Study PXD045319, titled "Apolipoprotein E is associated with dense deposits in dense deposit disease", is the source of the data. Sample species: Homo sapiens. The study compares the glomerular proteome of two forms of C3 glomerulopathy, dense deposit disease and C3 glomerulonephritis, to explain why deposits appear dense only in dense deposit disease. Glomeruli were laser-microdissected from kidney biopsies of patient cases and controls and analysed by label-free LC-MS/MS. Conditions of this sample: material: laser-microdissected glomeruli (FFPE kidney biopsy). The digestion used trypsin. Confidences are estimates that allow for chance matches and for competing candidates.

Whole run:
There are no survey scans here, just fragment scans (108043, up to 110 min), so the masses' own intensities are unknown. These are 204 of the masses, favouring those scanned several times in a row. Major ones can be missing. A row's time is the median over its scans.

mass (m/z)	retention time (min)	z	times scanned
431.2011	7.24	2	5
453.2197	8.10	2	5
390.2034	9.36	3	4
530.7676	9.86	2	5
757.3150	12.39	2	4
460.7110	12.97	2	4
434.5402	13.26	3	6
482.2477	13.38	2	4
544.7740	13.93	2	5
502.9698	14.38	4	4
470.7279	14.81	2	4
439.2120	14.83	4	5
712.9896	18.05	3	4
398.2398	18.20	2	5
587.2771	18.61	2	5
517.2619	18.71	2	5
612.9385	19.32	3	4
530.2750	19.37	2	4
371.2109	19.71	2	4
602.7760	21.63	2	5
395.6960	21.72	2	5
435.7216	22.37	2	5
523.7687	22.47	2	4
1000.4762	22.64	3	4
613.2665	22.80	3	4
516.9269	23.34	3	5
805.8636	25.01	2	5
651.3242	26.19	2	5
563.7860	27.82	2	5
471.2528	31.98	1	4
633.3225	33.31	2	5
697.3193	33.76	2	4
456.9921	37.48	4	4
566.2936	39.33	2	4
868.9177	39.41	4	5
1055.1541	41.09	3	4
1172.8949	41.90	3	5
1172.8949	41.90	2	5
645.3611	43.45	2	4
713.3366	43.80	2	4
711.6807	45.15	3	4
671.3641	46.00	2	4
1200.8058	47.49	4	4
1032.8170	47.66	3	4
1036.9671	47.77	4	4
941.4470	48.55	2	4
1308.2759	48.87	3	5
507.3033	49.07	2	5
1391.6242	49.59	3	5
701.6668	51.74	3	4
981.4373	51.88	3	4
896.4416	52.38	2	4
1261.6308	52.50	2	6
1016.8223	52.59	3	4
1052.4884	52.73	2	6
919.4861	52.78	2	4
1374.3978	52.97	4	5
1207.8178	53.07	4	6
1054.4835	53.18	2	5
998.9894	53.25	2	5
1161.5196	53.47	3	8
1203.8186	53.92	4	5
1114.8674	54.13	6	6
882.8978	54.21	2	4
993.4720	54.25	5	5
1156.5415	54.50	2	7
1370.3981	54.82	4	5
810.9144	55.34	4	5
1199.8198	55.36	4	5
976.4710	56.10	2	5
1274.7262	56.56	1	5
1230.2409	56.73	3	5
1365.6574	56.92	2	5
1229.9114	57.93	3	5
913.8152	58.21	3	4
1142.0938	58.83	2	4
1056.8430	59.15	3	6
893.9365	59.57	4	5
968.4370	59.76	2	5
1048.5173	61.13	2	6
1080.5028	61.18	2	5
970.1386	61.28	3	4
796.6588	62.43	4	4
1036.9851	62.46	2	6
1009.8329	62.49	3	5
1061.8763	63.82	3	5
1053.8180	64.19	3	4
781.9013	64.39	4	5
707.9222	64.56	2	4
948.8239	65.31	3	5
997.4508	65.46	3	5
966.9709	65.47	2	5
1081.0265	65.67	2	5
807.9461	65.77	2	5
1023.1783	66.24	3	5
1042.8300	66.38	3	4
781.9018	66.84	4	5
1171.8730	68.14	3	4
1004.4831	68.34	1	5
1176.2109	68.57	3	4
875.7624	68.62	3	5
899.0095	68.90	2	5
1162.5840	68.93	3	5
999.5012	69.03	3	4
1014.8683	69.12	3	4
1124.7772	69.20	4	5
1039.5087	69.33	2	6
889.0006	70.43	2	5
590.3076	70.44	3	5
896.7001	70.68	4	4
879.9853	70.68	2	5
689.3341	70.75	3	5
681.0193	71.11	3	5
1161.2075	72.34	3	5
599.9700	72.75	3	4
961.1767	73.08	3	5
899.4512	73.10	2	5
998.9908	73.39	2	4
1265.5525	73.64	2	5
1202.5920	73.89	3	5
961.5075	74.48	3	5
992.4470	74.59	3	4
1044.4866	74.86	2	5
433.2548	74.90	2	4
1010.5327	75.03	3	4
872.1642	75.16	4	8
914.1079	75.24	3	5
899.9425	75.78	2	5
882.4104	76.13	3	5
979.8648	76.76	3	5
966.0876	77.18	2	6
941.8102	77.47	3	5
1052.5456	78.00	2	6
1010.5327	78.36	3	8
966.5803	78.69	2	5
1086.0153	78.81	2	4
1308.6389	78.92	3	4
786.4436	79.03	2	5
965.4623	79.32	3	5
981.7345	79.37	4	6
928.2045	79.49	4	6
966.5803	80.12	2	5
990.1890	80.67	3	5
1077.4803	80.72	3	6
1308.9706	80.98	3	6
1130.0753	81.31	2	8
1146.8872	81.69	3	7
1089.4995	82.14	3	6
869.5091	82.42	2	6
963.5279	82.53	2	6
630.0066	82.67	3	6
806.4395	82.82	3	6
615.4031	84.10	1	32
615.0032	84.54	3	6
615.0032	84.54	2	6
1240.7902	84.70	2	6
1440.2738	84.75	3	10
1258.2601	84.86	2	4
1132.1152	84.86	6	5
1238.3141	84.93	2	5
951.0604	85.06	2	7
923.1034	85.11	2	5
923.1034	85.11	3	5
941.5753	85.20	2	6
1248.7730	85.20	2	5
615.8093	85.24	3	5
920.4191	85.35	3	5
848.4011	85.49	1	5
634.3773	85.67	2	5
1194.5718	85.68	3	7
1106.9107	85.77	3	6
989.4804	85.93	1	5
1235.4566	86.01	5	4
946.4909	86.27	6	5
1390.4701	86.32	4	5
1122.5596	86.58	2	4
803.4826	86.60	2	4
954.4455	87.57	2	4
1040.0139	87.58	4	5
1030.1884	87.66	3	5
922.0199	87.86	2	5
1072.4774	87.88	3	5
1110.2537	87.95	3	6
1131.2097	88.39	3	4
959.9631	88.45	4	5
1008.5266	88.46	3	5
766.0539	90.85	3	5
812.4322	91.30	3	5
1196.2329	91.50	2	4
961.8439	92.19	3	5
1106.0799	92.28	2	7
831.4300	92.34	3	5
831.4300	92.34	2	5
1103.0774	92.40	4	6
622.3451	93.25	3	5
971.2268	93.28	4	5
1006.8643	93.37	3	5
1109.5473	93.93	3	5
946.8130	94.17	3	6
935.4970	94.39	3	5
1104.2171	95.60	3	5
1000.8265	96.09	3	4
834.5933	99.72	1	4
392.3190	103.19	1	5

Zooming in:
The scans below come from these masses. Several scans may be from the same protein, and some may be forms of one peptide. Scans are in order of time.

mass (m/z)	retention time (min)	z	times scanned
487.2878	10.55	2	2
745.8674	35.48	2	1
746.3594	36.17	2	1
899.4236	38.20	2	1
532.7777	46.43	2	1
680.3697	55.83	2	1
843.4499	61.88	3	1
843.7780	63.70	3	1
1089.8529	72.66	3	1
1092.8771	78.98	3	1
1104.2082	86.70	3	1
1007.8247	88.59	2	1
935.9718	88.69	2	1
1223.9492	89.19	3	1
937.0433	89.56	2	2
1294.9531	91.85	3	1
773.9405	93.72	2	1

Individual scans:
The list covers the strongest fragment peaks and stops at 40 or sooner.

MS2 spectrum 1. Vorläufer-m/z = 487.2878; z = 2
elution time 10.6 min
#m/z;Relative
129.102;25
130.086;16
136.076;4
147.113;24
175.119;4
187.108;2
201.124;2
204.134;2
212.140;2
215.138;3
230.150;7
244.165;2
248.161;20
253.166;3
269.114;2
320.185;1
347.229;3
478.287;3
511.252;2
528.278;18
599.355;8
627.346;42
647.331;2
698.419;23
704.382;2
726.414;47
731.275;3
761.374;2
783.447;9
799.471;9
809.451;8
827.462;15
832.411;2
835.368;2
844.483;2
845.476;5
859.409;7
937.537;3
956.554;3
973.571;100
Annotation: 973.571 is parent, 726.414 is b6, 627.346 is b5, 129.102 is y1-H2O, 147.113 is y1, 698.419 is a6, 248.161 is y2, 528.278 is b4, 130.086 is y1-NH3, 827.462 is b7, 799.471 is a7, 809.451 is b7-H2O, 599.355 is a5, 230.150 is y2-H2O, 478.287 is parent-H2O²⁺, 253.166 is b2-NH3, 215.138 is y4-NH3²⁺, 347.229 is y3, 201.124 is internal VT, 704.382 is y6, 511.252 is b4-NH3
Ranked matches:
1. LREEVVTK	confident
From: Ras GTPase-activating-like protein IQGAP2 (IQGAP2, Q13576)

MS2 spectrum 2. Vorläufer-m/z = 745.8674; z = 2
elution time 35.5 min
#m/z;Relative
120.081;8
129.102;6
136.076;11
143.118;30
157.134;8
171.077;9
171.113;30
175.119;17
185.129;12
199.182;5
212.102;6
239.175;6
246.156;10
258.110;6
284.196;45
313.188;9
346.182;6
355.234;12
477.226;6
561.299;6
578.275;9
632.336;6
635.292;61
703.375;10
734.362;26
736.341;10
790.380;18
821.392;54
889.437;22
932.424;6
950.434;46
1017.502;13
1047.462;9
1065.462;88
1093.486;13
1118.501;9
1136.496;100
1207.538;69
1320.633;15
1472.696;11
Annotation: 1136.496 is y11, 1065.462 is y10, 1207.538 is y12, 635.292 is y6, 821.392 is y8, 950.434 is y9, 284.196 is b3, 143.118 is a2, 171.113 is b2, 734.362 is y7, 175.119 is y1, 1320.633 is y13, 185.129 is internal LA, 355.234 is b4, 1118.501 is y11-H2O, 1047.462 is y10-H2O, 578.275 is y5, 157.134 is internal LA-CO, 932.424 is y9-H2O, 346.182 is y3, 477.226 is y4, 258.110 is internal AAD
Ranked matches:
1. GILAADESVGTMGNR	confident
From: Fructose-bisphosphate aldolase B (ALDOB, P05062)

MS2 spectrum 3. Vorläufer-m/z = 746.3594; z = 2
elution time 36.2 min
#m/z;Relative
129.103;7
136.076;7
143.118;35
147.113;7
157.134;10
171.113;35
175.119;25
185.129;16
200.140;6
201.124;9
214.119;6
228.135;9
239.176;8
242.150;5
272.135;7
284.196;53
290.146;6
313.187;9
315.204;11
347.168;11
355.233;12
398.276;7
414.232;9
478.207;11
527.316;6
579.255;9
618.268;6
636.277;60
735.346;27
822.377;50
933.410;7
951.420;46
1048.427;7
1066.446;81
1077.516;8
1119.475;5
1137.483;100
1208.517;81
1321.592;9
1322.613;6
Compared with scan 2, the neutral mass is about 0.98 Da heavier. Shared peaks include scan 2's b2, b3, b4 and y1. Shifted by that mass: scan 2's y3 to 347.168, y4 to 478.207, y5 to 579.255, y6 to 636.277, y7 to 735.346.
Annotation: 1137.483 is y11, 1208.517 is y12, 1066.446 is y10, 636.277 is y6, 284.196 is b3, 822.377 is y8, 951.420 is y9, 143.118 is a2, 171.113 is b2, 735.346 is y7, 175.119 is y1, 185.129 is internal LA, 355.233 is b4, 347.168 is y3, 478.207 is y4, 157.134 is internal LA-CO, 579.255 is y5, 272.135 is y2-H2O, 1048.427 is y10-H2O, 933.410 is y9-H2O, 618.268 is y6-H2O, 290.146 is y2, 1119.475 is y11-H2O
Ranked matches:
1. GILAADESVGTMGN[Deamidated]R	confident
From: Fructose-bisphosphate aldolase B (ALDOB, P05062)

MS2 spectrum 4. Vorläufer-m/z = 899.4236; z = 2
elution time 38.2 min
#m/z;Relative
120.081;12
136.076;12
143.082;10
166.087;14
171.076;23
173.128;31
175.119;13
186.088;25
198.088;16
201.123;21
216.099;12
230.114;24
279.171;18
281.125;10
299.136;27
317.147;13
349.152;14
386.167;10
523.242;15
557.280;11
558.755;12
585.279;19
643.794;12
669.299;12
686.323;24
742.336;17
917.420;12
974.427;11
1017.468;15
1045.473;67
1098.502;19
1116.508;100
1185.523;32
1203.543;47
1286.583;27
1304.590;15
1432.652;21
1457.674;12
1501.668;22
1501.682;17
Annotation: 1116.508 is b12, 1045.473 is b11, 1203.543 is b13, 1185.523 is b13-H2O, 173.128 is internal SL-CO, 1286.583 is b14-H2O, 299.136 is internal STQ-H2O, 186.088 is b2, 686.323 is b6, 230.114 is internal TQ, 1501.668 is b16-H2O, 201.123 is internal SL, 1432.652 is b15, 585.279 is b5, 1098.502 is b12-H2O, 279.171 is y2, 198.088 is internal QS-H2O, 523.242 is b11²⁺, 1304.590 is b14, 166.087 is y1, 349.152 is b3, 317.147 is internal STQ, 669.299 is b6-NH3, 216.099 is internal QS, 917.420 is b9, 558.755 is b12²⁺, 643.794 is b14-H2O²⁺, 120.081 is imm F, 136.076 is imm Y, 974.427 is b10, 143.082 is internal AA
Ranked matches:
1. GQYVHTGSSGAASTQSLF	confident
From: Fructose-bisphosphate aldolase B (ALDOB, P05062)

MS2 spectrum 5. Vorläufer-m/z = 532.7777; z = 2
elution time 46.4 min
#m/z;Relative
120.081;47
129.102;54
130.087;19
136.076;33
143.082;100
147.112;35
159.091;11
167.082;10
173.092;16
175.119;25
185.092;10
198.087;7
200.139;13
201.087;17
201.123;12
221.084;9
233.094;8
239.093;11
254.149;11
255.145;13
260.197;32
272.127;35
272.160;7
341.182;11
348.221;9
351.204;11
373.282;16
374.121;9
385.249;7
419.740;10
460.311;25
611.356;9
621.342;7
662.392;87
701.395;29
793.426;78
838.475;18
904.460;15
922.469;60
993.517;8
Annotation: 143.082 is b2, 662.392 is y6, 793.426 is y7, 922.469 is y8, 129.102 is y1-H2O, 147.112 is y1, 272.127 is b3, 260.197 is y2, 460.311 is y4, 130.087 is y1-NH3, 201.087 is internal AE, 173.092 is internal AE-CO, 373.282 is y3, 904.460 is y8-H2O, 201.123 is internal SL, 254.149 is internal ASL-H2O, 993.517 is y9, 272.160 is internal ASL
Ranked matches:
1. AAEMMASLLK	confident
From: Kinesin-1 heavy chain (KIF5B, P33176)

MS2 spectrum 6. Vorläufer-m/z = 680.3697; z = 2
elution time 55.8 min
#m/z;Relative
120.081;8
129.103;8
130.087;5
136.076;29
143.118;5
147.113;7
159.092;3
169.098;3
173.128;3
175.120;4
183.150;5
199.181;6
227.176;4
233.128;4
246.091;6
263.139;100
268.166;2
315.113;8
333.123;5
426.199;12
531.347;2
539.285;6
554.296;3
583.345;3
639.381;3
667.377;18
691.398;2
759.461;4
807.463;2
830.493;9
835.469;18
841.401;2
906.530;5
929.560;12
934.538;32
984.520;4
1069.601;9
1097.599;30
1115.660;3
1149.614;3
Annotation: 263.139 is y2, 934.538 is b9, 1097.599 is b10, 136.076 is imm Y, 667.377 is b6, 835.469 is b8, 426.199 is y3, 1069.601 is a10, 120.081 is imm F, 539.285 is internal PEAQL, 554.296 is b5, 169.098 is internal PA, 639.381 is a6, 268.166 is internal PAV
Ranked matches:
1. KPEAQLPAVYPF	fairly confident
From: Ras GTPase-activating-like protein IQGAP2 (IQGAP2, Q13576)

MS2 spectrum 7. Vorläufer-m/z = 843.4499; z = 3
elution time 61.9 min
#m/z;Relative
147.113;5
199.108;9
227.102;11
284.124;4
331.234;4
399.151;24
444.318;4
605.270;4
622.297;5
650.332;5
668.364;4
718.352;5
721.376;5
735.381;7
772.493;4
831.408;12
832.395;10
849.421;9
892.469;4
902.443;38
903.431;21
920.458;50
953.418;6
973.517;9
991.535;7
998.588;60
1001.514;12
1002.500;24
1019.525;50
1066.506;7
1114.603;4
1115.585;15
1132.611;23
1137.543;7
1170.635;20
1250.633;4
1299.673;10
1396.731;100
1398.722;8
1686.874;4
Annotation: 1396.731 is y13, 998.588 is y9, 920.458 is b9, 1019.525 is b10, 902.443 is b9-H2O, 399.151 is internal PEGD, 1002.500 is b10-NH3, 1132.611 is b11, 903.431 is b9-NH3, 1170.635 is y11, 1115.585 is b11-NH3, 831.408 is b8-H2O, 1001.514 is b10-H2O, 227.102 is internal PE, 1299.673 is y12, 832.395 is b8-NH3, 199.108 is internal PE-CO, 849.421 is b8, 735.381 is b7, 991.535 is a10, 622.297 is b6, 147.113 is y1, 718.352 is b7-NH3, 772.493 is y7, 1114.603 is b11-H2O, 331.234 is y3, 892.469 is a9, 284.124 is internal PEG, 605.270 is b6-NH3, 668.364 is internal PENTLL, 444.318 is y4
Ranked matches:
1. QAAVDHINAVIPEGDPENTLLALK	confident
From: Ras GTPase-activating-like protein IQGAP2 (IQGAP2, Q13576)

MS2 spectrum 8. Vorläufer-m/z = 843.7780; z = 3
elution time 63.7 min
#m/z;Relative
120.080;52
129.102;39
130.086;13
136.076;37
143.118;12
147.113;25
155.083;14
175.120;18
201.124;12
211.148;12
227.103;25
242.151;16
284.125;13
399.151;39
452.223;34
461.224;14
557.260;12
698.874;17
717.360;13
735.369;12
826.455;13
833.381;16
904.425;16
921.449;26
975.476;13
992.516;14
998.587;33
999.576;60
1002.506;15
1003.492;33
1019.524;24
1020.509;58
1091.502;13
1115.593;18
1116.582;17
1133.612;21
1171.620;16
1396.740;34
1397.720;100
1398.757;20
Relative to scan 7, this peptide measures about 0.98 Da heavier. Shared peaks include that scan's b7, y1, y9 and y13. Shifted by that mass: scan 7's b9 to 921.449, b10 to 1020.509, b11 to 1133.612.
Annotation: 1020.509 is b10, 399.151 is internal PEGD, 129.102 is y1-H2O, 452.223 is b9-H2O²⁺, 1396.740 is y13, 1003.492 is b10-NH3, 998.587 is y9, 921.449 is b9, 227.103 is internal PE, 147.113 is y1, 1133.612 is b11, 1115.593 is b11-H2O, 1116.582 is b11-NH3, 698.874 is y13²⁺, 833.381 is b8-NH3, 904.425 is b9-NH3, 242.151 is internal AAV, 1002.506 is b10-H2O, 461.224 is b9²⁺, 992.516 is a10, 284.125 is internal PEG, 130.086 is y1-NH3, 717.360 is b7-H2O, 735.369 is b7
Ranked matches:
1. QAAVDHIN[Deamidated]AVIPEGDPENTLLALK	fairly confident
From: Ras GTPase-activating-like protein IQGAP2 (IQGAP2, Q13576)

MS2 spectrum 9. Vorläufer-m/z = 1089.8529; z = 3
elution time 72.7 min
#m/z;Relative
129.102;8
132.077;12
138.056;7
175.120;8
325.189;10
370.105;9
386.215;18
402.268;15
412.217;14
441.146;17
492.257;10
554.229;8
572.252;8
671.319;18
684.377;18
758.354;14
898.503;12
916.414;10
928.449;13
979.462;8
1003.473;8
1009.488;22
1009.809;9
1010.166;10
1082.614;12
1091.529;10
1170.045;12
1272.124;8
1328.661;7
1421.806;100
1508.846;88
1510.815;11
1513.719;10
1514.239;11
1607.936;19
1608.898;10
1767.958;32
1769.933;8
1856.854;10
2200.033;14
Annotation: 2200.033 is y20, 916.414 is y8, 1091.529 is y20-H2O²⁺, 492.257 is y4, 1856.854 is y17, 979.462 is y18²⁺, 1272.124 is y23²⁺, 175.120 is y1, 1328.661 is y24²⁺
Ranked matches:
1. NQPGNTLTEILETPATAQ[Deamidated]QEVDHATDMVSR	doubtful
2. NQPGNTLTEILETPATAQQ[Deamidated]EVDHATDMVSR	doubtful
From: Ras GTPase-activating-like protein IQGAP2 (IQGAP2, Q13576), if the peptide is right

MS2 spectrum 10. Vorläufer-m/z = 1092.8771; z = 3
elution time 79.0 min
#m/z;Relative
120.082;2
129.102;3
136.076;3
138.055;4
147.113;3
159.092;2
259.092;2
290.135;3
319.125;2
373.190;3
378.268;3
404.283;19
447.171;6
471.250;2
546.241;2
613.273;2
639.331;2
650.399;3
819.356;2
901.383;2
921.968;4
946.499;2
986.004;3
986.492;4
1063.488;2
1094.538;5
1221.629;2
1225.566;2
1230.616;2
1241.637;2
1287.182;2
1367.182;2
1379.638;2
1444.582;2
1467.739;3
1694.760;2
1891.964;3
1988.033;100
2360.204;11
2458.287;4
Annotation: 1988.033 is y18, 447.171 is b3, 2458.287 is y22, 290.135 is a2, 650.399 is y6, 129.102 is y1-H2O, 136.076 is imm Y, 147.113 is y1, 986.004 is y18-NH3²⁺, 373.190 is internal VC[Carbamidomethyl]L, 259.092 is internal EE, 159.092 is imm W, 546.241 is b4, 819.356 is b6, 471.250 is internal LVEE
Ranked matches:
1. WMEVC[Carbamidomethyl]LVEELPPTTELEEGLRN[Deamidated]GVYLAK	tentative
From: Ras GTPase-activating-like protein IQGAP2 (IQGAP2, Q13576), if the peptide is right

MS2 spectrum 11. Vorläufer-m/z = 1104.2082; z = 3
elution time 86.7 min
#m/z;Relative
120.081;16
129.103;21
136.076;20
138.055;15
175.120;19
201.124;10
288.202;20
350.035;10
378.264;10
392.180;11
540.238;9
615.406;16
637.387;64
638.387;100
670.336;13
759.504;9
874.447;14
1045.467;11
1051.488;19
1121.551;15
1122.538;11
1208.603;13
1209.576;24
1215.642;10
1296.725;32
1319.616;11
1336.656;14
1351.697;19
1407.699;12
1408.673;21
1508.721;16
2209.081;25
Annotation: 136.076 is imm Y, 288.202 is y2, 175.120 is y1, 120.081 is imm F, 1508.721 is y13, 1121.551 is y9, 1336.656 is y11, 1208.603 is y10, 1407.699 is y12, 392.180 is b3, 1319.616 is y11-NH3, 201.124 is a2
Ranked matches:
1. DLYMKN[Deamidated]GQGFALVYSITAQSTFNDLQDLR at M+1	fairly confident
From: Ras-related protein Rap-1b (RAP1B, P61224) (or a close relative)

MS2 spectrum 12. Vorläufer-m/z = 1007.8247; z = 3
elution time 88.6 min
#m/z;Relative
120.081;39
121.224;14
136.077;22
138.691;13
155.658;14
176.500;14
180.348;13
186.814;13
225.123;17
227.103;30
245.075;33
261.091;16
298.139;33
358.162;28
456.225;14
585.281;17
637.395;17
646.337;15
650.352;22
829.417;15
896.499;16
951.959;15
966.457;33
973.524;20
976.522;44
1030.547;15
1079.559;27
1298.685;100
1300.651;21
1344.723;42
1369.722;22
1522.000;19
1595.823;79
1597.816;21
Annotation: 1298.685 is y11, 1595.823 is y14, 120.081 is imm F, 245.075 is b2, 298.139 is internal PEA, 227.103 is internal EP, 358.162 is b3, 1369.722 is y12, 973.524 is y8, 585.281 is b6, 261.091 is internal ME, 646.337 is y5, 829.417 is b8
Ranked matches:
1. DELAGVMIFSTMEPEAPDLDLVEIEQK at M+2	fairly confident
From: Sorting nexin-9 (SNX9, Q9Y5X1)

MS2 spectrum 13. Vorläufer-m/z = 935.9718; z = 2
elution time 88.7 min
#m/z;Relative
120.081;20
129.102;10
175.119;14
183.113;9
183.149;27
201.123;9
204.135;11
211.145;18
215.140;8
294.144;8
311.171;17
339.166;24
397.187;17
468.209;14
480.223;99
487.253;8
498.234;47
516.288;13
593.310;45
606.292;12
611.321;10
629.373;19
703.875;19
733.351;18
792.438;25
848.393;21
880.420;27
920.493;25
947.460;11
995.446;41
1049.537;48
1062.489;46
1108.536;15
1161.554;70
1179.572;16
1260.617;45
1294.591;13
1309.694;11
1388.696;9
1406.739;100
Annotation: 480.223 is b4-H2O, 1161.554 is y10, 498.234 is b4, 1062.489 is y9, 1260.617 is y11, 593.310 is b5-H2O, 792.438 is b7-NH3, 848.393 is y7, 397.187 is b3, 606.292 is y5, 947.460 is y8, 204.135 is y2, 129.102 is y1-H2O, 611.321 is b5, 201.123 is internal VT, 183.113 is internal VT-H2O, 215.140 is internal TL
Ranked matches:
1. [Gln->pyro-Glu]-QWVTLVVDVNQC[Carbamidomethyl]LEGK	confident
From: Ras GTPase-activating-like protein IQGAP2 (IQGAP2, Q13576)

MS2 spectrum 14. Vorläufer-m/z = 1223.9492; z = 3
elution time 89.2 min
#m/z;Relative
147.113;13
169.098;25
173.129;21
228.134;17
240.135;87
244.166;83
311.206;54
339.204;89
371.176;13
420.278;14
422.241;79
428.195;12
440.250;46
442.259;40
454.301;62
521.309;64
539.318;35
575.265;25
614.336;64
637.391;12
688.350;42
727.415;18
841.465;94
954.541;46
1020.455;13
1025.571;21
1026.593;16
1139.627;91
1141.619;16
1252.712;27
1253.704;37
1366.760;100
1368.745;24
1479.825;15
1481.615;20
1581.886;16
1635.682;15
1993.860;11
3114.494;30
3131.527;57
Annotation: 1366.760 is y12, 841.465 is y7, 1139.627 is y10, 339.204 is internal VPAA, 240.135 is internal PAA, 244.166 is y2, 422.241 is b5-H2O, 614.336 is y5, 521.309 is b6-H2O, 454.301 is y4, 3131.527 is y29, 954.541 is y8, 440.250 is b5, 688.350 is internal PGIC[Carbamidomethyl]FL, 539.318 is b6, 3114.494 is y29-NH3, 1252.712 is y11, 169.098 is internal PA, 575.265 is internal PGIC[Carbamidomethyl]F, 1025.571 is y9, 173.129 is a2, 727.415 is y6, 228.134 is internal LN, 1479.825 is y13, 371.176 is internal LC[Carbamidomethyl]P, 147.113 is y1, 428.195 is internal PGIC[Carbamidomethyl]
Ranked matches:
1. TVPAAVPGIC[Carbamidomethyl]FLSGGMSEEDATLNLNAINLC[Carbamidomethyl]PLPK	fairly confident
From: Fructose-bisphosphate aldolase B (ALDOB, P05062)

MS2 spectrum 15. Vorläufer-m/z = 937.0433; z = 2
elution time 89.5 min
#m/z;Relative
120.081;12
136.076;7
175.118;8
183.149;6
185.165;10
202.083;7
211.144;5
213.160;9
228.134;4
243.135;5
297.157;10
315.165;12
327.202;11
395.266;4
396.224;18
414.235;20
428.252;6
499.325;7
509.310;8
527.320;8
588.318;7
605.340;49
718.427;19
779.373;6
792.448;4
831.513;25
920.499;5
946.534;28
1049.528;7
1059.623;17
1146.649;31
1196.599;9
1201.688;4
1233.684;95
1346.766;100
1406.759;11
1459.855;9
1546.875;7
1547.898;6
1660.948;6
Annotation: 1346.766 is y12, 1233.684 is y11, 605.340 is y5, 1146.649 is y10, 946.534 is y8, 831.513 is y7, 414.235 is b4, 718.427 is y6, 396.224 is b4-H2O, 1059.623 is y9, 315.165 is internal LNS, 327.202 is b3, 185.165 is a2, 297.157 is internal LNS-H2O, 213.160 is b2, 1459.855 is y13, 509.310 is b5-H2O, 175.118 is y1, 527.320 is b5, 588.318 is y5-NH3, 136.076 is imm Y, 202.083 is internal NS, 1546.875 is y14, 499.325 is a5, 1660.948 is y15, 183.149 is internal LP-CO, 428.252 is internal LNSI, 211.144 is internal LP, 228.134 is internal LN
Ranked matches:
1. VLNSIISSLDLLPYGLR	confident
From: Ras GTPase-activating-like protein IQGAP2 (IQGAP2, Q13576)

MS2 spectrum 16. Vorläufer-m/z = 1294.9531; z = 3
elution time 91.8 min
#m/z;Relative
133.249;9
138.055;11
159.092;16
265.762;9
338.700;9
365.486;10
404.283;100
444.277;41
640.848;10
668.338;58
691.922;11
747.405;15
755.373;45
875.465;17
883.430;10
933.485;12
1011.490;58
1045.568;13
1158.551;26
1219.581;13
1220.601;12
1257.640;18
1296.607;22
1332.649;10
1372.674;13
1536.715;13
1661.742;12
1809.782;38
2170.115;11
Annotation: 1011.490 is y10, 668.338 is y6, 755.373 is y7, 1809.782 is y16, 1158.551 is y11, 1257.640 is y12, 159.092 is imm W, 1219.581 is b11, 1372.674 is y13, 933.485 is b8, 2170.115 is b20-H2O, 1332.649 is y24²⁺, 883.430 is y8
Ranked matches:
1. DLDKANYLSQALQAGTVWVNC[Carbamidomethyl]YDVFGAQSPFGGYK	fairly confident
From: Aldehyde dehydrogenase, mitochondrial (ALDH2, P05091)

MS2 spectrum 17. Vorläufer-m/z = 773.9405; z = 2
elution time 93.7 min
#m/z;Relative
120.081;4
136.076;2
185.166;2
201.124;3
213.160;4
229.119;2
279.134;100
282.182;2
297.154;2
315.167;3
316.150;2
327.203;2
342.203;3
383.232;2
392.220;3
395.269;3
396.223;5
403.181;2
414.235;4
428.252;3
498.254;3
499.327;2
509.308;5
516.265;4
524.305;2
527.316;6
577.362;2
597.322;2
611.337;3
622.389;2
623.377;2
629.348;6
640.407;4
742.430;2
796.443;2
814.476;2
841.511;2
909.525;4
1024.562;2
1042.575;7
Relative to scan 15, this peptide measures about 326.21 Da lighter. The peaks in common include scan 15's b2, b3, b4 and b5. Shifted by that mass: scan 15's y5 to 279.134 (y2 here), y6 to 392.220 (y3 here).
Annotation: 279.134 is y2, 1042.575 is b10, 527.316 is b5, 396.223 is b4-H2O, 509.308 is b5-H2O, 414.235 is b4, 640.407 is b6, 909.525 is b9-H2O, 213.160 is b2, 201.124 is internal SI, 428.252 is internal LNSI, 392.220 is y3, 315.167 is internal LNS, 342.203 is internal LDL, 623.377 is b6-NH3, 499.327 is a5, 1024.562 is b10-H2O, 136.076 is imm Y, 622.389 is b6-H2O, 229.119 is internal LD, 796.443 is b8-H2O, 814.476 is b8, 327.203 is b3, 403.181 is internal SSLD, 185.166 is a2, 297.154 is internal LNS-H2O, 316.150 is internal SLD
Ranked matches:
1. VLNSIISSLDLLPY	confident
From: Ras GTPase-activating-like protein IQGAP2 (IQGAP2, Q13576)

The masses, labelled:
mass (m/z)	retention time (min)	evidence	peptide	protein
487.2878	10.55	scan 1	LREEVVTK	IQGAP2
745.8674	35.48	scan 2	GILAADESVGTMGNR	ALDOB
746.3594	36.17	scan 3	GILAADESVGTMGN[Deamidated]R	ALDOB
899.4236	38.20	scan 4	GQYVHTGSSGAASTQSLF	ALDOB
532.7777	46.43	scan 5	AAEMMASLLK	KIF5B
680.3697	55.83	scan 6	KPEAQLPAVYPF	IQGAP2
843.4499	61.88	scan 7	QAAVDHINAVIPEGDPENTLLALK	IQGAP2
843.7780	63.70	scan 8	QAAVDHIN[Deamidated]AVIPEGDPENTLLALK	IQGAP2
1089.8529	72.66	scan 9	NQPGNTLTEILETPATAQ[Deamidated]QEVDHATDMVSR (only a guess)	IQGAP2, if the peptide is right
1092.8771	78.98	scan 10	WMEVC[Carbamidomethyl]LVEELPPTTELEEGLRN[Deamidated]GVYLAK (uncertain)	IQGAP2, if the peptide is right
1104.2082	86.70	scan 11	DLYMKN[Deamidated]GQGFALVYSITAQSTFNDLQDLR at M+1	RAP1B (or a close relative)
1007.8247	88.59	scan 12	DELAGVMIFSTMEPEAPDLDLVEIEQK at M+2	SNX9
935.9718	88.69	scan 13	[Gln->pyro-Glu]-QWVTLVVDVNQC[Carbamidomethyl]LEGK	IQGAP2
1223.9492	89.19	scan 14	TVPAAVPGIC[Carbamidomethyl]FLSGGMSEEDATLNLNAINLC[Carbamidomethyl]PLPK	ALDOB
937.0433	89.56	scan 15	VLNSIISSLDLLPYGLR	IQGAP2
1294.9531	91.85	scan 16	DLDKANYLSQALQAGTVWVNC[Carbamidomethyl]YDVFGAQSPFGGYK	ALDH2
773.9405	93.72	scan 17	VLNSIISSLDLLPY	IQGAP2

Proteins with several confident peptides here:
- Scans 1, 6, 7, 8, 13, 15 and 17: 6 peptides of Ras GTPase-activating-like protein IQGAP2 (IQGAP2, Q13576). These scans cover residues 304-339, 537-552, 807-814 and 1058-1074 of its 1575 residues. Scans 9 and 10 may belong here too.
- Scans 2, 3, 4 and 14: 3 peptides of Fructose-bisphosphate aldolase B (ALDOB, P05062). These scans cover residues 29-43, 260-294 and 341-358 of its 364 residues.